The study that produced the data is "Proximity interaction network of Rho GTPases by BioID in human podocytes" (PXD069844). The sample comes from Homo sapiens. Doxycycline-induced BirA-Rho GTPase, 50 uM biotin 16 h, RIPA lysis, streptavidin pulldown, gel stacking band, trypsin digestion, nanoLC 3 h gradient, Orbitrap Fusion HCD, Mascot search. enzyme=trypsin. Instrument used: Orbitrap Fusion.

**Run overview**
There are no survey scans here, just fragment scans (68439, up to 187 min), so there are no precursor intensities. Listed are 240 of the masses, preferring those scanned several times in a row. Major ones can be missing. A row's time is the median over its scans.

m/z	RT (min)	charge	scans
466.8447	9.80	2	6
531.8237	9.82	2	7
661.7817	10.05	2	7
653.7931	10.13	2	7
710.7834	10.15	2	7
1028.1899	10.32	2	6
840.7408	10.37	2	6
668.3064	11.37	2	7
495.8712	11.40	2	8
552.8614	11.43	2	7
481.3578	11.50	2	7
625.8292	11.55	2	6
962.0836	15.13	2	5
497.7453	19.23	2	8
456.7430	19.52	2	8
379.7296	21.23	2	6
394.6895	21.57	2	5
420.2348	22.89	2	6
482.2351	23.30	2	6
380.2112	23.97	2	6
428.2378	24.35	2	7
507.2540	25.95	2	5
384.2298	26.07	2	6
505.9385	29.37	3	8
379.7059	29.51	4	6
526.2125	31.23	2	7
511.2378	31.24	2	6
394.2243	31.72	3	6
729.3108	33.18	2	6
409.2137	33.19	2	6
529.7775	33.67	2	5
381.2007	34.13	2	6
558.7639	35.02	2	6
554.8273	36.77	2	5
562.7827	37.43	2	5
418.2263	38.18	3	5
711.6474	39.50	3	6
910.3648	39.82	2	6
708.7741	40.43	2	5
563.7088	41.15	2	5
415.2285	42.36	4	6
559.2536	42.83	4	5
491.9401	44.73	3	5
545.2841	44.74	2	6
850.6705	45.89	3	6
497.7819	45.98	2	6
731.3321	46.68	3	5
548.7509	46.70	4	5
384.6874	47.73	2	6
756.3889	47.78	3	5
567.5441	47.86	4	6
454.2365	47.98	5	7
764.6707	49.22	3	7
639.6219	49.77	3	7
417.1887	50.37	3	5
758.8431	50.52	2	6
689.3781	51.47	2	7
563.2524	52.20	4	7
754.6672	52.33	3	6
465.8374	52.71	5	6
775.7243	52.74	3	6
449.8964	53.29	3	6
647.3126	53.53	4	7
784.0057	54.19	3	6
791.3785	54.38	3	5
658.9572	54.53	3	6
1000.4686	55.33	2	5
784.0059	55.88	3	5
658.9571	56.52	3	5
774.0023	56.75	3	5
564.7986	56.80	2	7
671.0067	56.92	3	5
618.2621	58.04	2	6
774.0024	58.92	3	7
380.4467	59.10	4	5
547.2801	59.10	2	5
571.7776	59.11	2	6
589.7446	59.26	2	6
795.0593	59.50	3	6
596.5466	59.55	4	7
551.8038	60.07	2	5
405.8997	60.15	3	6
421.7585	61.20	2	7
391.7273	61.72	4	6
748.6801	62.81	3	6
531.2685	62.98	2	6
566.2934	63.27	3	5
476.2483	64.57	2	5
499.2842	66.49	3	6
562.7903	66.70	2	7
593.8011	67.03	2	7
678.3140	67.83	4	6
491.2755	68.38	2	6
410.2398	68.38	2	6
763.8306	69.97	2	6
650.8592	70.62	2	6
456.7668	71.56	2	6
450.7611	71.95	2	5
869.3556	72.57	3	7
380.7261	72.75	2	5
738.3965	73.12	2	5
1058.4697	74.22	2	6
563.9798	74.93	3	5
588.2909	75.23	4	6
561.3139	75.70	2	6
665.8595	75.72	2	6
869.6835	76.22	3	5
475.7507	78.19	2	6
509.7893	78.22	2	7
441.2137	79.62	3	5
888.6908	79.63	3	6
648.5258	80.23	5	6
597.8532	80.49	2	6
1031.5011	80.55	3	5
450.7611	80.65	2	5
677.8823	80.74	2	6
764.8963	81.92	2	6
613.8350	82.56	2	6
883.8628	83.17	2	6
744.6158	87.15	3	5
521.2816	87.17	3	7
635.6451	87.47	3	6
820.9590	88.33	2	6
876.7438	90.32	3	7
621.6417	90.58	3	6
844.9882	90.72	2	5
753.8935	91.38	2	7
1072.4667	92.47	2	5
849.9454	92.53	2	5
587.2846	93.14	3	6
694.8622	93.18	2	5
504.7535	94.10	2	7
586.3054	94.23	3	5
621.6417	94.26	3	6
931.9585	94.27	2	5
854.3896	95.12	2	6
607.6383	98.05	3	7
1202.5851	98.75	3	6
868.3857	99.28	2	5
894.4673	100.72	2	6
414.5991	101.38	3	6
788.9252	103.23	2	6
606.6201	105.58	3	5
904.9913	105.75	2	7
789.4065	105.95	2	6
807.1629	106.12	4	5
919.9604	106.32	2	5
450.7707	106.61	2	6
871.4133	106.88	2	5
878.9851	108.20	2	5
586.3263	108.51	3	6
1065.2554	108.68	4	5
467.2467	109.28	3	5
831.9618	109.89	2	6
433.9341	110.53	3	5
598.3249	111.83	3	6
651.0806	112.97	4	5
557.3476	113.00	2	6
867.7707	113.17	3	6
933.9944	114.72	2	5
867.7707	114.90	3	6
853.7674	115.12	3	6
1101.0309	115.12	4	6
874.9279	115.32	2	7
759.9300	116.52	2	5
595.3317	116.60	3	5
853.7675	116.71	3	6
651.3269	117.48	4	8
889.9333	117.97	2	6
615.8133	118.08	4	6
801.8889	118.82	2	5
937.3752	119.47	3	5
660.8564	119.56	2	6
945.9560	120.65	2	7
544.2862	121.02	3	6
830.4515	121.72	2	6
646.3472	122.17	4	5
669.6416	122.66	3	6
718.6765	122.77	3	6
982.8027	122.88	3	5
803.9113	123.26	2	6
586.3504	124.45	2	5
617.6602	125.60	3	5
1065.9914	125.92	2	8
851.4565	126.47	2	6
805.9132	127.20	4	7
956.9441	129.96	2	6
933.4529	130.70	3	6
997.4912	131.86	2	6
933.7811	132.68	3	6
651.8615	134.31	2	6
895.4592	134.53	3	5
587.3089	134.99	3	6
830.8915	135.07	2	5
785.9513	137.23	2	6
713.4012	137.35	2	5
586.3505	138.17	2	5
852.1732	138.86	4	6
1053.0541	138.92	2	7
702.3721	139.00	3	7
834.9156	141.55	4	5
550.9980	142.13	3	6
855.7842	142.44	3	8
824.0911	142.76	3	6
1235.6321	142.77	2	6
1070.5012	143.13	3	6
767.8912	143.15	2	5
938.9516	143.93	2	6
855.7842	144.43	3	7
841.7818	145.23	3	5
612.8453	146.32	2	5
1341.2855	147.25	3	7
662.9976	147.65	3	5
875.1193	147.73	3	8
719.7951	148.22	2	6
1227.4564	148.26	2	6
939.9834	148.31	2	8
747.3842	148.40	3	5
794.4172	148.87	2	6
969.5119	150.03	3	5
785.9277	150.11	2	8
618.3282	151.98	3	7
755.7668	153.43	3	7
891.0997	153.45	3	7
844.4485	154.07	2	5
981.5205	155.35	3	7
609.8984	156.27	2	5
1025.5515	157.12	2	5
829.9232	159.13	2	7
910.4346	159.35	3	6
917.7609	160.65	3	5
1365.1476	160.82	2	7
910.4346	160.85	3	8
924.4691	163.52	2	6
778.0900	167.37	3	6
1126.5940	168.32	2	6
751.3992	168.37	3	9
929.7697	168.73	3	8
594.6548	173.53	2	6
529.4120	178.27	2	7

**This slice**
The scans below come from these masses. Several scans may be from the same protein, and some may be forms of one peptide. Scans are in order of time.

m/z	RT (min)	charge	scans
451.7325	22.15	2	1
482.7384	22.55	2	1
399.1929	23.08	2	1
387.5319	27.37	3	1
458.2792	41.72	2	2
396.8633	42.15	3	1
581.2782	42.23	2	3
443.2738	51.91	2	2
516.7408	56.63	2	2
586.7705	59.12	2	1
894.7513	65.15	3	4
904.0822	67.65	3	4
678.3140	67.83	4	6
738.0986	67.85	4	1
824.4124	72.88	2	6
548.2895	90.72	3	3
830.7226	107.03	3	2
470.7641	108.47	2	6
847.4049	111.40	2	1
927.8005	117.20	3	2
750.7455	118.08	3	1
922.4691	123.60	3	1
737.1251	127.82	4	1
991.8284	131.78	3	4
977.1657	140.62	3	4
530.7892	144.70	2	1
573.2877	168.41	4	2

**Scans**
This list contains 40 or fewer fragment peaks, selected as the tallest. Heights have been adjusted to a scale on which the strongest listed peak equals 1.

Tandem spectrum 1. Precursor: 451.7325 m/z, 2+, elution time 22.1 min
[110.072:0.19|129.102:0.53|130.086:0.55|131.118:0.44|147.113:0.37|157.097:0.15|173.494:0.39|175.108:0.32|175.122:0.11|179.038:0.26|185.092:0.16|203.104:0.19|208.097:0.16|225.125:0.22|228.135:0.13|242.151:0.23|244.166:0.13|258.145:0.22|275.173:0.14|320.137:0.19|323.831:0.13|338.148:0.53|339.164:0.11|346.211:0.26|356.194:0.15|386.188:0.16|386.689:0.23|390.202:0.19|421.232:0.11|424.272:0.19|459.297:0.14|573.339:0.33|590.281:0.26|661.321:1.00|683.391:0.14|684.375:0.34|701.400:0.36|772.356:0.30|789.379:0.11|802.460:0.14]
Peaks accounted for: [(147.113, "y1 +K"), (390.202, "y3 +NE"), (590.281, "y5 +AE"), (661.321, "y6 +A"), (789.379, "y7 +Q"), (242.151, "b2 +LQ"), (129.102, "y1-H2O"), (130.086, "y1-NH3"), (258.145, "y2-H2O"), (772.356, "y7-NH3"), (386.188, "y7-H2O++"), (225.125, "b2-NH3")]
Candidate peptides:
#1 LQAAENEK (0.99)
Source protein: Neurabin-1 (PPP1R9A, Q9ULJ8)
Probable co-eluting peptide: TTQNLAQK (2+), giving b2 203.104, y2 275.173, y3 346.211, y4 459.297, y5 573.339, y6 701.400

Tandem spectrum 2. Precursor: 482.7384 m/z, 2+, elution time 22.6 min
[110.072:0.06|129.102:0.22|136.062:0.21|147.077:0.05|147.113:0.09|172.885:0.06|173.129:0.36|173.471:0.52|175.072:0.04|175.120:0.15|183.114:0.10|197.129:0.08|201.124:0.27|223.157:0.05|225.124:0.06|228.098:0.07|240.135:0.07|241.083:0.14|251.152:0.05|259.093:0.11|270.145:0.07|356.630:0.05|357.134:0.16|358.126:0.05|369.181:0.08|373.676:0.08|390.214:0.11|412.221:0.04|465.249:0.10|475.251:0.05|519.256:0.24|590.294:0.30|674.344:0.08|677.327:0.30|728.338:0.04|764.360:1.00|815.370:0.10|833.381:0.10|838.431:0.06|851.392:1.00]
Peaks accounted for: [(175.120, "y1 +R"), (390.214, "y3 +NT"), (519.256, "y4 +E"), (590.294, "y5 +A"), (677.327, "y6 +S"), (764.360, "y7 +S"), (851.392, "y8 +S"), (201.124, "b2 +IS"), (373.676, "y7-H2O++"), (833.381, "y8-H2O"), (183.114, "b2-H2O"), (270.145, "b3-H2O"), (173.129, "a2"), (147.077, "int SS-CO"), (175.072, "int SS")]
Candidate peptides:
#1 ISSSAENTR (0.99)
Source protein: Lamina-associated polypeptide 2, isoforms beta/gamma (TMPO, P42167)

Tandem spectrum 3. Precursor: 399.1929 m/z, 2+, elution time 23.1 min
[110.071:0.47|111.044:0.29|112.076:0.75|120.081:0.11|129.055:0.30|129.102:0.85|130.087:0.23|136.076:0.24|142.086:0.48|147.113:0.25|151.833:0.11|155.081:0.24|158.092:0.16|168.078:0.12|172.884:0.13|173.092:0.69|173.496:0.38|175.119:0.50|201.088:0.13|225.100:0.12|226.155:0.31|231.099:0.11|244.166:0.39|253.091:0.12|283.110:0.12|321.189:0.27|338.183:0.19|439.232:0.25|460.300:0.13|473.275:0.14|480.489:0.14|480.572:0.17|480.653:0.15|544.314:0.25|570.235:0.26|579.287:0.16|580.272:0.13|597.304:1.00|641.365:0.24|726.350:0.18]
Peaks accounted for: [(175.119, "y1 +R"), (338.183, "y2 +Y"), (439.232, "y3 +T"), (597.304, "y5 +GT"), (726.350, "y6 +E"), (201.088, "b2 +AE"), (158.092, "y1-NH3"), (579.287, "y5-H2O"), (580.272, "y5-NH3"), (173.092, "a2"), (136.076, "immonium Y")]
Candidate peptides:
#1 AEGTTYR (0.98)
Source protein: AP-3 complex subunit delta-1 (AP3D1, O14617)

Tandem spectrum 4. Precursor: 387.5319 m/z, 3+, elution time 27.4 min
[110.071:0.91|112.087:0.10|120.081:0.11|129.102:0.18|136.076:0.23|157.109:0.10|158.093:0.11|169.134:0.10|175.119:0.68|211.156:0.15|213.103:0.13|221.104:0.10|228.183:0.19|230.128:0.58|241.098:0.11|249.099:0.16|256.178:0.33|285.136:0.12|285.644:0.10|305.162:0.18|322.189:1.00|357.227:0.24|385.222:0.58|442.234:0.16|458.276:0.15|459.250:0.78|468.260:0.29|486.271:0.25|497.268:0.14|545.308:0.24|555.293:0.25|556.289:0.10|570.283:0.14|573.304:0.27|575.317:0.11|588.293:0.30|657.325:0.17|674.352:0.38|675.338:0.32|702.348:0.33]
Peaks accounted for: [(175.119, "y1 +R"), (322.189, "y2 +F"), (459.250, "y3 +H"), (230.128, "y3++"), (588.293, "y4 +E"), (256.178, "b2 +RV"), (385.222, "b3 +E"), (486.271, "b4 +T"), (573.304, "b5 +S"), (702.348, "b6 +E"), (157.109, "y1-H2O"), (158.093, "y1-NH3"), (305.162, "y2-NH3"), (570.283, "y4-H2O"), (285.644, "y4-H2O++"), (120.081, "b2-NH3++"), (468.260, "b4-H2O"), (555.293, "b5-H2O"), (228.183, "a2"), (357.227, "a3"), (458.276, "a4"), (545.308, "a5"), (674.352, "a6"), (285.136, "int HF"), (110.071, "immonium H"), (112.087, "immonium R-NH3")]
Candidate peptides:
#1 RVETSEHFR (0.99)
Source protein: Lamina-associated polypeptide 2, isoforms beta/gamma (TMPO, P42167)

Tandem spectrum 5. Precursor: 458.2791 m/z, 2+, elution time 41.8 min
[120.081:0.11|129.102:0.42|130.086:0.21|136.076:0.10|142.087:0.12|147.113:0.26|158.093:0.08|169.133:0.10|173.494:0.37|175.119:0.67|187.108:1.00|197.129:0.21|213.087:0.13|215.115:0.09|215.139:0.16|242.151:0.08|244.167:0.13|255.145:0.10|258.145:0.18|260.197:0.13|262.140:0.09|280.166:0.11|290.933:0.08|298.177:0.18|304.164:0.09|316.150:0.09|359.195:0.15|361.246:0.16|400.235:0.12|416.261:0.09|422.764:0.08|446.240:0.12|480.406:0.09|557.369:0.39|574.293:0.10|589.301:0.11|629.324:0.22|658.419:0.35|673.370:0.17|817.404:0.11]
Peaks accounted for: [(147.113, "y1 +K"), (260.197, "y2 +L"), (361.246, "y3 +T"), (557.369, "y5 +PV"), (658.419, "y6 +T"), (422.764, "y7++ +K(+58.01)"), (258.145, "b2 +AK(+58.01)"), (359.195, "b3 +T"), (129.102, "y1-H2O"), (130.086, "y1-NH3"), (280.166, "int TPV-H2O"), (298.177, "int TPV")]
Candidate peptides:
#1 AK(+58.01)TPVTLK (0.75)
Source protein: Lamina-associated polypeptide 2, isoforms beta/gamma (TMPO, P42167), if the peptide is right

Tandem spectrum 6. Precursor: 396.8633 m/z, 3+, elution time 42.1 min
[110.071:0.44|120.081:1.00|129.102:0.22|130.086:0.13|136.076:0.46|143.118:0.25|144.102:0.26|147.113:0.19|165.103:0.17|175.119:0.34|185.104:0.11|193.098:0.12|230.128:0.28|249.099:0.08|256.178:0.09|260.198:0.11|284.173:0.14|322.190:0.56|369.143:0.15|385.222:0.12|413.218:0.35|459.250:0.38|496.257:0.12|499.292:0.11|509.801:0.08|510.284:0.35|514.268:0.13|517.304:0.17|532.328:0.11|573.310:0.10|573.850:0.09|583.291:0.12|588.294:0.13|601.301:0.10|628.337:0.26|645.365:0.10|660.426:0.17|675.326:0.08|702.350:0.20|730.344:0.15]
Relative to scan 4, this peptide measures about 27.99 Da heavier. Shared peaks include that scan's y1, y2, y3, y3++ and y4. Moved by the same mass: scan 4's b2 to 284.173, b3 to 413.218, b4 to 514.268, b5 to 601.301, b6 to 730.344.
Peaks accounted for: [(175.119, "y1 +R"), (322.190, "y2 +F"), (459.250, "y3 +H"), (230.128, "y3++"), (588.294, "y4 +E"), (675.326, "y5 +S"), (185.104, "b1 +(+27.99)-R"), (284.173, "b2 +V"), (413.218, "b3 +E"), (514.268, "b4 +T"), (601.301, "b5 +S"), (730.344, "b6 +E"), (496.257, "b4-H2O"), (583.291, "b5-H2O"), (256.178, "a2"), (385.222, "a3"), (702.350, "a6"), (110.071, "immonium H"), (120.081, "immonium F")]
Candidate peptides:
#1 (+27.99)-RVETSEHFR (0.75)
Source protein: Lamina-associated polypeptide 2, isoforms beta/gamma (TMPO, P42167), if the peptide is right

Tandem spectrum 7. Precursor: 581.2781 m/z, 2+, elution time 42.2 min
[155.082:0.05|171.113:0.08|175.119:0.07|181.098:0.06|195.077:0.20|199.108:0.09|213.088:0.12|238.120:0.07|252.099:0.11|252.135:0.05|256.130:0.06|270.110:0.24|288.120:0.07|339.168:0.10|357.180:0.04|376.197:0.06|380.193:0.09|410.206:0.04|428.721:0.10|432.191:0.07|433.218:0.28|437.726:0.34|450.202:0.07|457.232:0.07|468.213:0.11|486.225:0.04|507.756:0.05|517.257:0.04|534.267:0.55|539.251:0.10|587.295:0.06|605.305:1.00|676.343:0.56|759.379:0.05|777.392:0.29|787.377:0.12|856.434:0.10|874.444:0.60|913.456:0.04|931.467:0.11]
Peaks accounted for: [(175.119, "y1 +R"), (376.197, "y3 +SN"), (433.218, "y4 +G"), (534.267, "y5 +T"), (605.305, "y6 +A"), (676.343, "y7 +A"), (777.392, "y8 +T"), (874.444, "y9 +P"), (437.726, "y9++"), (931.467, "y10 +G"), (288.120, "b3 +(+42.01)-STG"), (486.225, "b5 +PT"), (587.295, "y6-H2O"), (759.379, "y8-H2O"), (380.193, "y8-H2O++"), (856.434, "y9-H2O"), (428.721, "y9-H2O++"), (913.456, "y10-H2O"), (457.232, "y10-H2O++"), (507.756, "y11-H2O++"), (213.088, "b2-H2O"), (270.110, "b3-H2O"), (468.213, "b5-H2O"), (539.251, "b6-H2O"), (155.082, "int GP"), (171.113, "int PT-CO"), (181.098, "int PT-H2O"), (199.108, "int PT"), (238.120, "int TGP-H2O"), (256.130, "int TGP"), (357.180, "int TGPT")]
Candidate peptides:
#1 (+42.01)-STGPTAATGSNR (0.99)
Source protein: Vesicle-associated membrane protein 3 (VAMP3, Q15836)

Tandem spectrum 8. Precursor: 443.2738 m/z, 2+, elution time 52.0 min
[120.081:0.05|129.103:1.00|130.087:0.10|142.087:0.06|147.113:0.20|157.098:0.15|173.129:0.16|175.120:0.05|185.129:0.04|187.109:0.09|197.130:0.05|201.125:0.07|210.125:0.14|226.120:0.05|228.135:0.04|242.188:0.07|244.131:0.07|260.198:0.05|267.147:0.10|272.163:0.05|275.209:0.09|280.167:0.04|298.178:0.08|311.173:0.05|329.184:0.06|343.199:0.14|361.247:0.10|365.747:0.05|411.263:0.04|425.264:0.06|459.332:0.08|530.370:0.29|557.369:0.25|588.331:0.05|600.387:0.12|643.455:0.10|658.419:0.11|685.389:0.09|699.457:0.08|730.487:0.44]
Peaks accounted for: [(147.113, "y1 +K"), (260.198, "y2 +L"), (361.247, "y3 +T"), (557.369, "y5 +PV"), (658.419, "y6 +T"), (228.135, "b2 +(+27.99)-AK"), (329.184, "b3 +T"), (129.103, "y1-H2O"), (130.087, "y1-NH3"), (242.188, "y2-H2O"), (210.125, "b2-H2O"), (311.173, "b3-H2O"), (280.167, "int TPV-H2O"), (298.178, "int TPV"), (411.263, "int PVTL")]
Candidate peptides:
#1 (+27.99)-AKTPVTLK (0.85)
Source protein: Lamina-associated polypeptide 2, isoforms beta/gamma (TMPO, P42167)

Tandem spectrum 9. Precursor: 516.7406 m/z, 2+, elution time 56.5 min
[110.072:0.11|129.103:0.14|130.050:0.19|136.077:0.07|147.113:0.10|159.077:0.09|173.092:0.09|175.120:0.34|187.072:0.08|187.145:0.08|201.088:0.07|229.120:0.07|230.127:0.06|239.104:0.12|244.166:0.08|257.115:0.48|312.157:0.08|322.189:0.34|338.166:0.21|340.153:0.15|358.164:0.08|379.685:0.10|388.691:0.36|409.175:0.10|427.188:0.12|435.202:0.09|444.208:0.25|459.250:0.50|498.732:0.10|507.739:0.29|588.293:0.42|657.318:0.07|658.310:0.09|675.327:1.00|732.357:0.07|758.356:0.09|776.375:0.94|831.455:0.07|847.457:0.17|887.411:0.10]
Relative to scan 4, the neutral mass is about 128.11 Da lighter. Recurring here: that scan's y1, y2, y3 and y4. Moved by the same mass: that scan's b3 to 257.115 (b2 here), b4 to 358.164 (b3 here).
Peaks accounted for: [(175.120, "y1 +R"), (322.189, "y2 +F"), (459.250, "y3 +H"), (588.293, "y4 +E"), (675.327, "y5 +S"), (338.166, "y5++"), (776.375, "y6 +T"), (388.691, "y6++"), (257.115, "b2 +(+27.99)-VE"), (358.164, "b3 +T"), (657.318, "y5-H2O"), (758.356, "y6-H2O"), (379.685, "y6-H2O++"), (887.411, "y7-H2O"), (444.208, "y7-H2O++"), (239.104, "b2-H2O"), (340.153, "b3-H2O"), (427.188, "b4-H2O"), (229.120, "a2"), (507.739, "prec-H2O++"), (110.072, "immonium H")]
Candidate peptides:
#1 (+27.99)-VETSEHFR (0.90)
Source protein: Lamina-associated polypeptide 2, isoforms beta/gamma (TMPO, P42167)

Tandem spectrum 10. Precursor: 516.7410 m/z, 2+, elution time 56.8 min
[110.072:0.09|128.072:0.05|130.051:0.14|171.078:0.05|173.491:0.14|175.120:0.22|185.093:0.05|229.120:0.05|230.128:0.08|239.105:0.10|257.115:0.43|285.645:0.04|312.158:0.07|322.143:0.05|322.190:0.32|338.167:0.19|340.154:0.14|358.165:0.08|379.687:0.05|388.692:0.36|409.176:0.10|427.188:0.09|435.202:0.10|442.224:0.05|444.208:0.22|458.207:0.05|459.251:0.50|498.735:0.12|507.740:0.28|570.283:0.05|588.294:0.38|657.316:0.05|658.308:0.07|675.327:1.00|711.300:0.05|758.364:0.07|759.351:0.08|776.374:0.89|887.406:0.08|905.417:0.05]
Same precursor as scan 9 and at about the same time. Shared peaks include scan 9's y1, y2, y3, y4, y5, y5++, y6 and y6++.
Peaks accounted for: [(175.120, "y1 +R"), (322.190, "y2 +F"), (459.251, "y3 +H"), (588.294, "y4 +E"), (675.327, "y5 +S"), (338.167, "y5++"), (776.374, "y6 +T"), (388.692, "y6++"), (905.417, "y7 +E"), (128.072, "b1 +(+27.99)-V"), (257.115, "b2 +E"), (358.165, "b3 +T"), (711.300, "b6 +SEH"), (442.224, "y3-NH3"), (570.283, "y4-H2O"), (285.645, "y4-H2O++"), (657.316, "y5-H2O"), (758.364, "y6-H2O"), (759.351, "y6-NH3"), (379.687, "y6-H2O++"), (887.406, "y7-H2O"), (444.208, "y7-H2O++"), (239.105, "b2-H2O"), (340.154, "b3-H2O"), (427.188, "b4-H2O"), (229.120, "a2"), (507.740, "prec-H2O++"), (110.072, "immonium H")]
Candidate peptides:
#1 (+27.99)-VETSEHFR (0.90)
Source protein: Lamina-associated polypeptide 2, isoforms beta/gamma (TMPO, P42167)

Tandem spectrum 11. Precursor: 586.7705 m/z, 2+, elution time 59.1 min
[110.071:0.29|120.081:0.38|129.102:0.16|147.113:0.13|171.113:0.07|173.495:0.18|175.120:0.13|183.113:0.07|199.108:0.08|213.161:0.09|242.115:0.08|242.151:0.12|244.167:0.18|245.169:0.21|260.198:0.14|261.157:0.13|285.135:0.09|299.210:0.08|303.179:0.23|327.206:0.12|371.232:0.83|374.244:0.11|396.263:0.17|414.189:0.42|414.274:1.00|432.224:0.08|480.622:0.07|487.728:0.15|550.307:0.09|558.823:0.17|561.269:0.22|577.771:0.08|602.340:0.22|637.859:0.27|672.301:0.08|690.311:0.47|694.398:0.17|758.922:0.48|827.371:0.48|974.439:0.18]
Peaks accounted for: [(175.120, "y1 +R"), (303.179, "y2 +Q"), (432.224, "y3 +E"), (561.269, "y4 +E"), (690.311, "y5 +E"), (827.371, "y6 +H"), (414.189, "y6++"), (974.439, "y7 +F"), (487.728, "y7++"), (199.108, "b2 +(+27.99)-AV"), (672.301, "y5-H2O"), (171.113, "a2"), (577.771, "prec-H2O++"), (110.071, "immonium H"), (120.081, "immonium F")]
Candidate peptides:
#1 (+27.99)-AVFHEEEQR (0.80)
Source protein: AP-3 complex subunit delta-1 (AP3D1, O14617), if the peptide is right

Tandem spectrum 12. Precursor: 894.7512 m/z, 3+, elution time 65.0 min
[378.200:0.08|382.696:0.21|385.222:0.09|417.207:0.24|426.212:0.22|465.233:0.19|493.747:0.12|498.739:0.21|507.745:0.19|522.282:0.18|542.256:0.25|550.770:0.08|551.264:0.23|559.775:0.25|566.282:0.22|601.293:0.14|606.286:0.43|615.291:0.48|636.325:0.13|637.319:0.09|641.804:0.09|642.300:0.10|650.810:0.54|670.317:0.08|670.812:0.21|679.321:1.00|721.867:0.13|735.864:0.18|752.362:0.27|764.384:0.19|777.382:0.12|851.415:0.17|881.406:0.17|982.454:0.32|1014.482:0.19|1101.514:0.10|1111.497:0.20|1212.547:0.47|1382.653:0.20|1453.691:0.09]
Peaks accounted for: [(378.200, "y4"), (465.233, "y5 +S"), (566.282, "y6 +T"), (752.362, "y7 +W"), (881.406, "y8 +E"), (982.454, "y9 +T"), (1111.497, "y10 +E"), (1212.547, "y11 +T"), (1382.653, "y13 +GI"), (1453.691, "y14 +A"), (385.222, "b3 +RVE"), (522.282, "b4 +H"), (636.325, "b5 +N"), (764.384, "b6 +Q"), (382.696, "b6++"), (851.415, "b7 +S"), (426.212, "b7++"), (1014.482, "b8 +Y"), (507.745, "b8++"), (1101.514, "b9 +S"), (551.264, "b9++"), (615.291, "b10++ +Q"), (650.810, "b11++ +A"), (679.321, "b12++ +G"), (735.864, "b13++ +I"), (417.207, "b7-H2O++"), (498.739, "b8-H2O++"), (542.256, "b9-H2O++"), (606.286, "b10-H2O++"), (641.804, "b11-H2O++"), (642.300, "b11-NH3++"), (670.317, "b12-H2O++"), (670.812, "b12-NH3++"), (777.382, "b14-H2O++")]
Candidate peptides:
#1 RVEHNQSYSQAGITETEWTSGSSK (0.99)
Source protein: Lamina-associated polypeptide 2, isoforms beta/gamma (TMPO, P42167)

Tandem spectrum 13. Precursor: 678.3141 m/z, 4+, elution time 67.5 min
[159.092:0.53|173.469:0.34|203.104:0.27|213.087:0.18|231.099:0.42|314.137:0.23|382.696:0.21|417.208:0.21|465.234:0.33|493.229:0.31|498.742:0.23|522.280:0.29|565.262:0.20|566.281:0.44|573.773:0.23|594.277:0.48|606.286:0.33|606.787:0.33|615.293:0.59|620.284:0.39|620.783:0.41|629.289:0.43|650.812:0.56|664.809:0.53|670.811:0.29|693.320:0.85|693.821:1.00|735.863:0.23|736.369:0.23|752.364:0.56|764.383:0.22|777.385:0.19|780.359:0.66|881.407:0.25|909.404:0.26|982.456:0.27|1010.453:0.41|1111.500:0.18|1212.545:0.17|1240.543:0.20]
Peaks accounted for: none made
Candidate peptides: none found

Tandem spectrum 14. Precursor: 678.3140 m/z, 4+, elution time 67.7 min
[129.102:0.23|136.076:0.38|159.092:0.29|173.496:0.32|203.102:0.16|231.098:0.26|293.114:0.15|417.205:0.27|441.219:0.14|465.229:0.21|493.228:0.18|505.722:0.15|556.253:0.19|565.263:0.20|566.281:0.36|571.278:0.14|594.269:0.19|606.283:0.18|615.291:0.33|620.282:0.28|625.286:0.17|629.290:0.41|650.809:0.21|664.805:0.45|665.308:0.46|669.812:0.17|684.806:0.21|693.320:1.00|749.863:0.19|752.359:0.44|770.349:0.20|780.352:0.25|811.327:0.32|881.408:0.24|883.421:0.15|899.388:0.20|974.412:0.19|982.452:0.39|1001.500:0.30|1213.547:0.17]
Peaks accounted for: [(465.229, "y5"), (566.281, "y6 +T"), (752.359, "y7 +W"), (881.408, "y8 +E"), (982.452, "y9 +T"), (556.253, "y10++ +E"), (565.263, "b9++"), (629.290, "b10++ +Q"), (664.805, "b11++ +A"), (693.320, "b12++ +G"), (749.863, "b13++ +I"), (129.102, "y1-H2O"), (417.205, "b7-H2O++"), (620.282, "b10-H2O++"), (684.806, "b12-NH3++"), (203.102, "int TE-CO"), (231.098, "int TE"), (136.076, "immonium Y"), (159.092, "immonium W"), (665.308, "b11++ isotope")]
Candidate peptides:
#1 RVEHNQSYS(+27.99)QAGITETEWTSGSSK (0.15)
#2 RVEHNQS(+27.99)YSQAGITETEWTSGSSK (0.15)
Source protein: Lamina-associated polypeptide 2, isoforms beta/gamma (TMPO, P42167), if the peptide is right

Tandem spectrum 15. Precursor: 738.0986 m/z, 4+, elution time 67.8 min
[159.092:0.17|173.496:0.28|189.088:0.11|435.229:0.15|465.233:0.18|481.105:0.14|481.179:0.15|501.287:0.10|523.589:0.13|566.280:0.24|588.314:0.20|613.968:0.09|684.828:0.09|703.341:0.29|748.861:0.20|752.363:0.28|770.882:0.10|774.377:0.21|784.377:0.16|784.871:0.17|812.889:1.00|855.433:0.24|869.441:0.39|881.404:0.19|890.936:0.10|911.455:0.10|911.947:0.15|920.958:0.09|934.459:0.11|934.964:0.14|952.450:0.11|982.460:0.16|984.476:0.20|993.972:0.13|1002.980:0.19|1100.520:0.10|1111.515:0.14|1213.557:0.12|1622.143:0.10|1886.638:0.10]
Compared with scan 12, this peptide measures about 267.13 Da heavier. The peaks in common include scan 12's y5, y6, y7, y8 and y9. Shifted by that mass, divided by the ion's charge: scan 12's b9++ to 684.828 (b11++ here), b10++ to 748.861 (b12++ here), b11++ to 784.377 (b13++ here), b12++ to 812.889 (b14++ here), b13++ to 869.441 (b15++ here).
Peaks accounted for: [(465.233, "y5"), (566.280, "y6 +T"), (752.363, "y7 +W"), (881.404, "y8 +E"), (982.460, "y9 +T"), (684.828, "b11++"), (748.861, "b12++ +Q"), (784.377, "b13++ +A"), (812.889, "b14++ +G"), (869.441, "b15++ +I"), (984.476, "b17++ +TE"), (189.088, "int TS"), (159.092, "immonium W")]
Candidate peptides:
#1 (-17.03)-QRRVEHNQSYSQAGITETEWTSGSSK (0.90)
Source protein: Lamina-associated polypeptide 2, isoforms beta/gamma (TMPO, P42167)

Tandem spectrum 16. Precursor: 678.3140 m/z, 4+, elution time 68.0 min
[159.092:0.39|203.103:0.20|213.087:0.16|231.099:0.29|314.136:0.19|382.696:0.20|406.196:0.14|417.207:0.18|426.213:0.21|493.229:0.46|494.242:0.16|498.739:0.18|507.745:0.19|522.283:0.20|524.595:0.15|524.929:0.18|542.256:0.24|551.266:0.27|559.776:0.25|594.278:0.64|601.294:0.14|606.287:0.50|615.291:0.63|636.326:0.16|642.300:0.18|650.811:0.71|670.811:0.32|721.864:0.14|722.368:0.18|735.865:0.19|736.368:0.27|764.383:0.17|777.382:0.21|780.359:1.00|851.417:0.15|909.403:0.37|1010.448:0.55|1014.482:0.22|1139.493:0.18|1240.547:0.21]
Peaks accounted for: [(406.196, "y4"), (493.229, "y5 +S"), (594.278, "y6 +T"), (780.359, "y7 +W"), (909.403, "y8 +E"), (1010.448, "y9 +T"), (1139.493, "y10 +E"), (1240.547, "y11 +T"), (522.283, "b4"), (636.326, "b5 +N"), (764.383, "b6 +Q"), (382.696, "b6++"), (851.417, "b7 +S"), (426.213, "b7++"), (1014.482, "b8 +Y"), (507.745, "b8++"), (551.266, "b9++ +S"), (615.291, "b10++ +Q"), (650.811, "b11++ +A"), (735.865, "b13++ +GI"), (524.595, "b14+++ +T"), (601.294, "b16+++ +ET"), (417.207, "b7-H2O++"), (498.739, "b8-H2O++"), (542.256, "b9-H2O++"), (606.287, "b10-H2O++"), (642.300, "b11-NH3++"), (670.811, "b12-NH3++"), (777.382, "b14-H2O++"), (203.103, "int TE-CO"), (213.087, "int TE-H2O"), (231.099, "int TE"), (159.092, "immonium W"), (524.929, "b14+++ isotope"), (736.368, "b13++ isotope")]
Candidate peptides:
#1 RVEHNQSYSQAGITETEWTSGS(+27.99)SK (0.40)
#2 RVEHNQSYSQAGITETEWTSGSS(+27.99)K (0.40)
Source protein: Lamina-associated polypeptide 2, isoforms beta/gamma (TMPO, P42167)

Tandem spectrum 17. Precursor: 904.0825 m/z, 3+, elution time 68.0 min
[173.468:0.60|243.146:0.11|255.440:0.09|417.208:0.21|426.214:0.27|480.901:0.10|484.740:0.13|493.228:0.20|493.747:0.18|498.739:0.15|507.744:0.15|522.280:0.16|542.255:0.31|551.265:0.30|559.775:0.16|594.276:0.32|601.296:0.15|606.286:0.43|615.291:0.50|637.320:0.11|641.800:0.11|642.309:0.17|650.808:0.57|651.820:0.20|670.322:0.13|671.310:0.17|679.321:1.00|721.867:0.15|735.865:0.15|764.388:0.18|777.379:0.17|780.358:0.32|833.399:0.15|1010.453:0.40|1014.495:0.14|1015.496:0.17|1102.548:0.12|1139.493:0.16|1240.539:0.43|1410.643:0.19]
Peaks accounted for: [(493.228, "y5"), (594.276, "y6 +T"), (780.358, "y7 +W"), (1010.453, "y9 +TE"), (1139.493, "y10 +E"), (1240.539, "y11 +T"), (1410.643, "y13 +GI"), (522.280, "b4"), (764.388, "b6 +NQ"), (426.214, "b7++ +S"), (1014.495, "b8 +Y"), (507.744, "b8++"), (551.265, "b9++ +S"), (615.291, "b10++ +Q"), (650.808, "b11++ +A"), (679.321, "b12++ +G"), (735.865, "b13++ +I"), (833.399, "b7-H2O"), (417.208, "b7-H2O++"), (498.739, "b8-H2O++"), (542.255, "b9-H2O++"), (606.286, "b10-H2O++"), (641.800, "b11-H2O++"), (670.322, "b12-H2O++"), (777.379, "b14-H2O++"), (1015.496, "b8 isotope")]
Candidate peptides:
#1 RVEHNQSYSQAGITETEWTS(+27.99)GSSK (0.30)
#2 RVEHNQSYSQAGITETEWTSGS(+27.99)SK (0.30)
#3 RVEHNQSYSQAGITETEWTSGSS(+27.99)K (0.30)
Source protein: Lamina-associated polypeptide 2, isoforms beta/gamma (TMPO, P42167)

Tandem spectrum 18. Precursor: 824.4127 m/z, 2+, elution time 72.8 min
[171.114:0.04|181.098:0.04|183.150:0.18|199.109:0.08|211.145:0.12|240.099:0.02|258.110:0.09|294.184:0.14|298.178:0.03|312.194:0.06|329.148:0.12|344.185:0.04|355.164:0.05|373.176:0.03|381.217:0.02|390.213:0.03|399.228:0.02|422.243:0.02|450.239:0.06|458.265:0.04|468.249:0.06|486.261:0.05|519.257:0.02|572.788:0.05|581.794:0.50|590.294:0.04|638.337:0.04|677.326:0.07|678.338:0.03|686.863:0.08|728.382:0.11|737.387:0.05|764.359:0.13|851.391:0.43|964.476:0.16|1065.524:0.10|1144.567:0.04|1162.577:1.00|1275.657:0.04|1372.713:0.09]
Compared with scan 2, the neutral mass is about 683.35 Da heavier. Recurring here: scan 2's y3, y4, y5, y6, y7 and y8.
Peaks accounted for: [(390.213, "y3 +NTR"), (519.257, "y4 +E"), (590.294, "y5 +A"), (677.326, "y6 +S"), (764.359, "y7 +S"), (851.391, "y8 +S"), (964.476, "y9 +I"), (1065.524, "y10 +T"), (1162.577, "y11 +P"), (581.794, "y11++"), (1275.657, "y12 +L"), (638.337, "y12++"), (1372.713, "y13 +P"), (686.863, "y13++"), (737.387, "y14++ +T"), (373.176, "b4"), (486.261, "b5 +L"), (1144.567, "y11-H2O"), (572.788, "y11-H2O++"), (728.382, "y14-H2O++"), (258.110, "b3-H2O"), (355.164, "b4-H2O"), (468.249, "b5-H2O"), (458.265, "a5"), (171.114, "int TP-CO"), (181.098, "int TP-H2O"), (183.150, "int PL-CO"), (199.109, "int TP"), (211.145, "int PL"), (294.184, "int TPL-H2O"), (312.194, "int TPL"), (399.228, "int STPL")]
Candidate peptides:
#1 SSTPLPTISSSAENTR (0.99)
Source protein: Lamina-associated polypeptide 2, isoforms beta/gamma (TMPO, P42167)

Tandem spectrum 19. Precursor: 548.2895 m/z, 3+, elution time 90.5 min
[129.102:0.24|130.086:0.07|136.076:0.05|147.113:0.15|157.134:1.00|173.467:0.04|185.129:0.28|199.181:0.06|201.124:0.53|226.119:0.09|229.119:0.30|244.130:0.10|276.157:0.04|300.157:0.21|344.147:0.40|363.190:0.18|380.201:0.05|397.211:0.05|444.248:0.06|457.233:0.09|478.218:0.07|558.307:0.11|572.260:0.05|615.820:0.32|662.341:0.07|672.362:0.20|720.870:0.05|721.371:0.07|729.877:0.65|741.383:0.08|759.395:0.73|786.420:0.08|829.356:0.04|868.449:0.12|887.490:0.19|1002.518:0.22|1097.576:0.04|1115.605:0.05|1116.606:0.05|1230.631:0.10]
Peaks accounted for: [(147.113, "y1 +K"), (276.157, "y2 +E"), (363.190, "y3 +S"), (478.218, "y4 +D"), (662.341, "y6 +LA"), (759.395, "y7 +P"), (380.201, "y7++"), (887.490, "y8 +K"), (444.248, "y8++"), (1002.518, "y9 +D"), (1115.605, "y10 +L"), (558.307, "y10++"), (1230.631, "y11 +D"), (615.820, "y11++"), (672.362, "y12++ +I"), (729.877, "y13++ +D"), (786.420, "y14++ +L"), (185.129, "b2 +AL"), (300.157, "b3 +D"), (129.102, "y1-H2O"), (130.086, "y1-NH3"), (741.383, "y7-H2O"), (720.870, "y13-H2O++"), (157.134, "a2"), (201.124, "int LD-CO"), (229.119, "int LD"), (244.130, "int DK"), (344.147, "int DID"), (397.211, "int PLAD"), (457.233, "int LDID"), (721.371, "y13-H2O++ isotope"), (1116.606, "y10 isotope")]
Candidate peptides:
#1 ALDIDLDKPLADSEK (0.99)
Source protein: AP-3 complex subunit delta-1 (AP3D1, O14617)

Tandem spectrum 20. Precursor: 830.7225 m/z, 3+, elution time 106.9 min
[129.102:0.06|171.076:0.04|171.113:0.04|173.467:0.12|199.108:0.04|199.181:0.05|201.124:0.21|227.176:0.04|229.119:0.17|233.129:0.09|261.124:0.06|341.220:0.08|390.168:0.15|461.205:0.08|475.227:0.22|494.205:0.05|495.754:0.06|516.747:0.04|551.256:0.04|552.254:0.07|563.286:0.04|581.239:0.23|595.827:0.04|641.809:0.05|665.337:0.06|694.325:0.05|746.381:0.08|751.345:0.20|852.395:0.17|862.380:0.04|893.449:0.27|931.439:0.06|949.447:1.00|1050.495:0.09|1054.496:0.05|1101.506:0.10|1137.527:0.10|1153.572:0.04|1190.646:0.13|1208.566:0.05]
Peaks accounted for: [(494.205, "y4"), (581.239, "y5 +S"), (694.325, "y6 +I"), (751.345, "y7 +G"), (852.395, "y8 +T"), (949.447, "y9 +P"), (475.227, "y9++"), (1050.495, "y10 +T"), (1137.527, "y11 +S"), (1208.566, "y12 +A"), (229.119, "b2 +DI"), (746.381, "b6"), (893.449, "b7 +F"), (495.754, "b8++ +P"), (1153.572, "b9 +Y"), (641.809, "b10++ +E"), (931.439, "y9-H2O"), (516.747, "y10-H2O++"), (201.124, "a2"), (171.113, "int GI"), (199.108, "int TP"), (199.181, "int IL-CO"), (227.176, "int IL"), (233.129, "int PY-CO"), (261.124, "int PY"), (390.168, "int PYE"), (461.205, "int PYEA"), (552.254, "int KEM(+15.99)F")]
Candidate peptides:
#1 DILKEM(+15.99)FPYEASTPTGISASC(+58.01)R (0.99)
Source protein: Lamina-associated polypeptide 2, isoforms beta/gamma (TMPO, P42167)

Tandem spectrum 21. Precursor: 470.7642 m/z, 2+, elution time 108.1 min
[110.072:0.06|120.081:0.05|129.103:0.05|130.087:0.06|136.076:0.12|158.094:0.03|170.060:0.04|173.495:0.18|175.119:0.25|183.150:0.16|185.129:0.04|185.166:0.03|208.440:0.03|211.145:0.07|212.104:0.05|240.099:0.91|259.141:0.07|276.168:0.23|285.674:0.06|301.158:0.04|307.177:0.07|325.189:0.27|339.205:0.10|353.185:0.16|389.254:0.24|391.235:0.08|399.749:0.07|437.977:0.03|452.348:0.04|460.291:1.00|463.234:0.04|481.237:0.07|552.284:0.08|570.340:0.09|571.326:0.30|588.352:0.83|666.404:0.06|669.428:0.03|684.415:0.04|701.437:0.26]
Peaks accounted for: [(175.119, "y1 +R"), (276.168, "y2 +T"), (389.254, "y3 +L"), (460.291, "y4 +A"), (588.352, "y5 +Q"), (701.437, "y6 +L"), (399.749, "y7++ +P"), (240.099, "b3 +(+27.99)-GGP"), (353.185, "b4 +L"), (552.284, "b6 +QA"), (158.094, "y1-NH3"), (259.141, "y2-NH3"), (570.340, "y5-H2O"), (571.326, "y5-NH3"), (285.674, "y5-H2O++"), (684.415, "y6-NH3"), (391.235, "y7-NH3++"), (463.234, "b5-H2O"), (212.104, "a3"), (325.189, "a4"), (183.150, "int PL-CO"), (185.129, "int AL"), (211.145, "int PL"), (339.205, "int PLQ")]
Candidate peptides:
#1 (+27.99)-GGPLQALTR (0.90)
Source protein: Lamina-associated polypeptide 2, isoforms beta/gamma (TMPO, P42167)

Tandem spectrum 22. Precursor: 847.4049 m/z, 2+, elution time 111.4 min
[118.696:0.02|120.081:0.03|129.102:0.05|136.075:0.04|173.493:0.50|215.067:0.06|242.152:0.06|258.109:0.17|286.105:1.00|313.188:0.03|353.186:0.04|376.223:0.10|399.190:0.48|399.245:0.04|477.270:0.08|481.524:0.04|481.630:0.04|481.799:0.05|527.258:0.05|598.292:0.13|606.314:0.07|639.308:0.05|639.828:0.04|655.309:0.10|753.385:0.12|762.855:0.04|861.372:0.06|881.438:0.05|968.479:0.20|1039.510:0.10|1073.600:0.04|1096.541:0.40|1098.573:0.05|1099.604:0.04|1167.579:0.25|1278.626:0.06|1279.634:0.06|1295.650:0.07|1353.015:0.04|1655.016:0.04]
Peaks accounted for: [(376.223, "y4"), (477.270, "y5 +T"), (606.314, "y6 +E"), (753.385, "y7 +F"), (881.438, "y8 +Q"), (968.479, "y9 +S"), (1039.510, "y10 +A"), (1096.541, "y11 +G"), (1167.579, "y12 +A"), (1295.650, "y13 +Q"), (215.067, "b2 +(+27.99)-AD"), (286.105, "b3 +A"), (399.190, "b4 +L"), (527.258, "b5 +Q"), (598.292, "b6 +A"), (655.309, "b7 +G"), (129.102, "y1-H2O"), (1278.626, "y13-NH3"), (639.308, "y13-H2O++"), (258.109, "a3"), (242.152, "int LQ"), (313.188, "int ALQ"), (120.081, "immonium F"), (1279.634, "y13-NH3 isotope")]
Candidate peptides:
#1 (+27.99)-ADALQAGASQFETSAAK (0.90)
Source protein: Vesicle-associated membrane protein 3 (VAMP3, Q15836) (or a close relative)

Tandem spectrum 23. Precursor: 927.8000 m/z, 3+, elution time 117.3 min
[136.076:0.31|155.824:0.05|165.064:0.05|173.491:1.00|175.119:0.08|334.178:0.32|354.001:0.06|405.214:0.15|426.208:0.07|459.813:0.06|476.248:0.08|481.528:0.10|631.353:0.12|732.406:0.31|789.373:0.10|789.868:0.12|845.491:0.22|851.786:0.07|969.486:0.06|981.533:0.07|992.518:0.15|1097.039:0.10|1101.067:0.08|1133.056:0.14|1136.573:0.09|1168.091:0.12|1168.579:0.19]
Peaks accounted for: [(175.119, "y1 +R"), (631.353, "y5"), (732.406, "y6 +T"), (845.491, "y7 +L"), (992.518, "y8 +M(+15.99)"), (1097.039, "y19++"), (1168.091, "y21++ +AA"), (334.178, "b3 +IGY"), (789.373, "b15++"), (405.214, "int GYLA"), (136.076, "immonium Y"), (789.868, "b15++ isotope")]
Candidate peptides:
#1 IGYLAASQSFHEGTDVIM(+15.99)LTTNQIR (0.90)
Source protein: AP-3 complex subunit delta-1 (AP3D1, O14617)

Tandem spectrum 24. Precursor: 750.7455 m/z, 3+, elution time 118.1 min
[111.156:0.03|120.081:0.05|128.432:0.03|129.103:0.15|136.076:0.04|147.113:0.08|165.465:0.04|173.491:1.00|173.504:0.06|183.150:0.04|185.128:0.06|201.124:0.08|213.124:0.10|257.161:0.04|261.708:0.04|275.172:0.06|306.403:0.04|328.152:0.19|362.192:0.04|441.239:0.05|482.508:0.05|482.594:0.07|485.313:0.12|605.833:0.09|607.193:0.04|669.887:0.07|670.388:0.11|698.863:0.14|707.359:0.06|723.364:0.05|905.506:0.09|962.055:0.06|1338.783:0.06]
Peaks accounted for: [(147.113, "y1 +K"), (275.172, "y2 +Q"), (485.313, "y4 +PI"), (1338.783, "y12"), (669.887, "y12++"), (905.506, "y16++"), (962.055, "y17++ +I"), (213.124, "b2 +(+27.99)-AL"), (328.152, "b3 +D"), (441.239, "b4 +I"), (129.103, "y1-H2O"), (257.161, "y2-H2O"), (185.128, "a2"), (670.388, "y12++ isotope")]
Candidate peptides:
#1 (+27.99)-ALDIDLDKPLADSEKLPIQK (0.35)
Source protein: AP-3 complex subunit delta-1 (AP3D1, O14617), if the peptide is right

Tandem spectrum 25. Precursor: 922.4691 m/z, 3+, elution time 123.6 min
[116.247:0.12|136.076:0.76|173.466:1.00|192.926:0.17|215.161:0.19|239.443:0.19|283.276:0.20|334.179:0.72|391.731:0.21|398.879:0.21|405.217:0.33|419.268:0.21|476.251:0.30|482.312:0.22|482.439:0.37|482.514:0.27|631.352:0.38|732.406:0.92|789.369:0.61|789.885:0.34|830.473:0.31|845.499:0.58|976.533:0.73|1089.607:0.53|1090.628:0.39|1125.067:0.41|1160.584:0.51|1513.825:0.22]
Against scan 23, the neutral mass is about 15.99 Da lighter. Shared peaks include that scan's b3, b15++, y5, y6 and y7. Moved by the same mass: scan 23's y8 to 976.533.
Peaks accounted for: [(631.352, "y5"), (732.406, "y6 +T"), (845.499, "y7 +L"), (976.533, "y8 +M"), (1089.607, "y9 +I"), (334.179, "b3 +IGY"), (789.369, "b15++"), (405.217, "int GYLA"), (136.076, "immonium Y")]
Candidate peptides:
#1 IGYLAASQSFHEGTDVIMLTTNQIR (0.90)
Source protein: AP-3 complex subunit delta-1 (AP3D1, O14617)

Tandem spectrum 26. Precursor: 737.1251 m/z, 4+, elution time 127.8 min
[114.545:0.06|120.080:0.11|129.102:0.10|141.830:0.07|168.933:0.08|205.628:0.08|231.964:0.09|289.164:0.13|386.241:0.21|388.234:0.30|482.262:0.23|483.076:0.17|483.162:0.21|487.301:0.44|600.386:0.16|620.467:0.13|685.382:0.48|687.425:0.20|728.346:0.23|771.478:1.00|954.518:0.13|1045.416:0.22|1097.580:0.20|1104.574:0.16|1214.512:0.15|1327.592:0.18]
Peaks accounted for: [(289.164, "y2 +NR"), (388.234, "y3 +V"), (487.301, "y4 +V"), (600.386, "y5 +L"), (687.425, "y6 +S"), (1104.574, "y10"), (482.262, "b5")]
Candidate peptides:
#1 IDGPVISESTPIAETIM(+15.99)ASSNESLVVNR (0.90)
Source protein: Lamina-associated polypeptide 2, isoforms beta/gamma (TMPO, P42167)

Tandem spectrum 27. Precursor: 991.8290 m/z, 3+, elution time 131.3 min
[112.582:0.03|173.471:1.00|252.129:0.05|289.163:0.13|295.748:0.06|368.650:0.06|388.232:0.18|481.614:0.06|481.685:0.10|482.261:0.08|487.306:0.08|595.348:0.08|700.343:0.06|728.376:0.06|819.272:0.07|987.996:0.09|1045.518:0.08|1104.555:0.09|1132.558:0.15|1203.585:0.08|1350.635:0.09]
Peaks accounted for: [(289.163, "y2 +NR"), (388.232, "y3 +V"), (487.306, "y4 +V"), (1045.518, "y9"), (1132.558, "y10 +S"), (1203.585, "y11 +A"), (1350.635, "y12 +M(+15.99)"), (987.996, "y18++"), (482.261, "b5"), (595.348, "b6 +I")]
Candidate peptides:
#1 IDGPVISESTPIAETIM(+15.99)ASS(+27.99)NESLVVNR (0.15)
#2 IDGPVISESTPIAETIM(+15.99)ASSNES(+27.99)LVVNR (0.15)
Source protein: Lamina-associated polypeptide 2, isoforms beta/gamma (TMPO, P42167), if the peptide is right

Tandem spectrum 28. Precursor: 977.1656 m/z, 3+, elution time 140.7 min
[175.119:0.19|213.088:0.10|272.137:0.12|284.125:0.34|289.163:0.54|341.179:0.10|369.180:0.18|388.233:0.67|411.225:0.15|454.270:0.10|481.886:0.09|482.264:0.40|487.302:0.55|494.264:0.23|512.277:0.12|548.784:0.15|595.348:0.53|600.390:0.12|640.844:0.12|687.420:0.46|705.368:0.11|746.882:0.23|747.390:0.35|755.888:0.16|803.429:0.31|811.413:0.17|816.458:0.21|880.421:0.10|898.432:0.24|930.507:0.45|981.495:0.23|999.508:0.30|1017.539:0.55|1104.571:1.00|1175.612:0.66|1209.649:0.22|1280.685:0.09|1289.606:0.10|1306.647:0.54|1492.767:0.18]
Against scan 26, the neutral mass is about 16.00 Da lighter. Recurring here: scan 26's b5, y2, y3, y4, y5, y6 and y10.
Peaks accounted for: [(175.119, "y1 +R"), (289.163, "y2 +N"), (388.233, "y3 +V"), (487.302, "y4 +V"), (600.390, "y5 +L"), (687.420, "y6 +S"), (816.458, "y7 +E"), (930.507, "y8 +N"), (1017.539, "y9 +S"), (1104.571, "y10 +S"), (1175.612, "y11 +A"), (1306.647, "y12 +M"), (482.264, "b5"), (595.348, "b6 +I"), (999.508, "b10"), (1209.649, "b12 +PI"), (1280.685, "b13 +A"), (272.137, "y2-NH3"), (981.495, "b10-H2O"), (1492.767, "b15-H2O"), (454.270, "a5"), (369.180, "int DGPV"), (411.225, "int PIAE"), (512.277, "int PIAET")]
Candidate peptides:
#1 IDGPVISESTPIAETIMASSNESLVVNR (0.99)
Source protein: Lamina-associated polypeptide 2, isoforms beta/gamma (TMPO, P42167)

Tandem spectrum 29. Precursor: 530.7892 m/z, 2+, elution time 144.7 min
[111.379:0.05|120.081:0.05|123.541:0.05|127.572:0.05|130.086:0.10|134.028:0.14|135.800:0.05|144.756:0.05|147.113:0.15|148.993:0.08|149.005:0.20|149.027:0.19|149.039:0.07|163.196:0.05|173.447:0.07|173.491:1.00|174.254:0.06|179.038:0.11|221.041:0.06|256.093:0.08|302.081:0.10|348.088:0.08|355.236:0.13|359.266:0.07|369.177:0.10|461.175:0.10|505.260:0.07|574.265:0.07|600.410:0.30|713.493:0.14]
Peaks accounted for: [(147.113, "y1 +K"), (359.266, "y3 +LV"), (600.410, "y5 +LQ"), (713.493, "y6 +I"), (348.088, "b3 +(+27.99)-ASC(+58.01)"), (461.175, "b4 +I"), (130.086, "y1-NH3"), (355.236, "int ILQ")]
Candidate peptides:
#1 (+27.99)-ASC(+58.01)ILQLVK (0.85)
#2 AS(+27.99)C(+58.01)ILQLVK (0.05)
Source protein: AP-3 complex subunit delta-1 (AP3D1, O14617)

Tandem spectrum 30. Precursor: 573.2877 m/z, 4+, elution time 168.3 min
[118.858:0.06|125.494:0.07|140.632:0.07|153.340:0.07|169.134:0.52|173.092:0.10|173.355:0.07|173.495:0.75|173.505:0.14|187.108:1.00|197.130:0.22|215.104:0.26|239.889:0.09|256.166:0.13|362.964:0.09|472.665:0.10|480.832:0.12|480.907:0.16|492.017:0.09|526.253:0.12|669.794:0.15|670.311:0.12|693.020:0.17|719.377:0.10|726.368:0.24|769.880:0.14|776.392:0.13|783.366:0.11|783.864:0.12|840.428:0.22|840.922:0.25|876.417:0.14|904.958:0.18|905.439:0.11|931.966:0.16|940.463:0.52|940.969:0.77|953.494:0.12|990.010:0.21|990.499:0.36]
Peaks accounted for: [(256.166, "y5++"), (905.439, "y8 +E(+37.95)LN"), (726.368, "y14++"), (840.428, "y16++ +EV"), (904.958, "y17++ +E"), (940.463, "y18++ +A"), (990.010, "y19++ +V"), (215.104, "b2 +DV"), (931.966, "y18-NH3++"), (187.108, "a2"), (526.253, "int PVAEE"), (940.969, "y18++ isotope")]
Candidate peptides:
#1 DVPVAEEVSALFAGELNPVAPK and a calcium ion in place of two protons (+37.947 Da), position not fixed by the fragments (0.40)
Source protein: AP-3 complex subunit delta-1 (AP3D1, O14617), if the peptide is right

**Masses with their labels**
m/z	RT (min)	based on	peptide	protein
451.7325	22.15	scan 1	LQAAENEK	PPP1R9A
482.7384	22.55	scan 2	ISSSAENTR	TMPO
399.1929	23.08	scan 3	AEGTTYR	AP3D1
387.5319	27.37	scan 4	RVETSEHFR	TMPO
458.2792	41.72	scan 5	AK(+58.01)TPVTLK (uncertain)	TMPO, if the peptide is right
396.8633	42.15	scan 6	(+27.99)-RVETSEHFR (uncertain)	TMPO, if the peptide is right
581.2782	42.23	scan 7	(+42.01)-STGPTAATGSNR	VAMP3
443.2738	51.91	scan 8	(+27.99)-AKTPVTLK	TMPO
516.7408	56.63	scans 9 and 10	(+27.99)-VETSEHFR	TMPO
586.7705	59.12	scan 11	(+27.99)-AVFHEEEQR (uncertain)	AP3D1, if the peptide is right
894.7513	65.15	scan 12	RVEHNQSYSQAGITETEWTSGSSK	TMPO
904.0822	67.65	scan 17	RVEHNQSYSQAGITETEWTS(+27.99)GSSK (site uncertain)	TMPO
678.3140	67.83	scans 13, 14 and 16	RVEHNQSYSQAGITETEWTSGS(+27.99)SK (site uncertain)	TMPO
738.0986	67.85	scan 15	(-17.03)-QRRVEHNQSYSQAGITETEWTSGSSK	TMPO
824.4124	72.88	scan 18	SSTPLPTISSSAENTR	TMPO
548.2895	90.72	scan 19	ALDIDLDKPLADSEK	AP3D1
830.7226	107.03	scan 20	DILKEM(+15.99)FPYEASTPTGISASC(+58.01)R	TMPO
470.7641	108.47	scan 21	(+27.99)-GGPLQALTR	TMPO
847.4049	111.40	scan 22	(+27.99)-ADALQAGASQFETSAAK	VAMP3 (or a close relative)
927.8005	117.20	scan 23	IGYLAASQSFHEGTDVIM(+15.99)LTTNQIR	AP3D1
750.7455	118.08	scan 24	(+27.99)-ALDIDLDKPLADSEKLPIQK (only a guess)	AP3D1, if the peptide is right
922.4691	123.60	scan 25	IGYLAASQSFHEGTDVIMLTTNQIR	AP3D1
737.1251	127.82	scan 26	IDGPVISESTPIAETIM(+15.99)ASSNESLVVNR	TMPO
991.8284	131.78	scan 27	IDGPVISESTPIAETIM(+15.99)ASS(+27.99)NESLVVNR (only a guess)	TMPO, if the peptide is right
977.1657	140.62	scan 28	IDGPVISESTPIAETIMASSNESLVVNR	TMPO
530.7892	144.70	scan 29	(+27.99)-ASC(+58.01)ILQLVK (site uncertain)	AP3D1
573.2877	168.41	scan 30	DVPVAEEVSALFAGELNPVAPK, carrying a calcium ion in place of two protons (+37.947 Da) at an undetermined site (only a guess)	AP3D1, if the peptide is right

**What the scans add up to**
- Scans 2, 4, 8, 9, 10, 12, 15, 16, 17, 18, 20, 21, 26 and 28: 10 peptides of Lamina-associated polypeptide 2, isoforms beta/gamma (TMPO, P42167). These scans cover residues 158-173, 206-248, 261-297 and 343-364 of its 454 residues. Scans 5, 6, 14 and 27 may belong here too.
- Scans 3, 19, 23, 25 and 29: 4 peptides of AP-3 complex subunit delta-1 (AP3D1, O14617). These scans cover residues 93-117, 387-393, 572-580 and 801-815 of its 1153 residues. Scans 11, 24 and 30 may belong here too.
- Scans 7 and 22: 2 peptides of Vesicle-associated membrane protein 3 (VAMP3, Q15836). These scans cover residues 2-13 and 50-66 of its 100 residues. 1 of the peptides could also come from a close relative.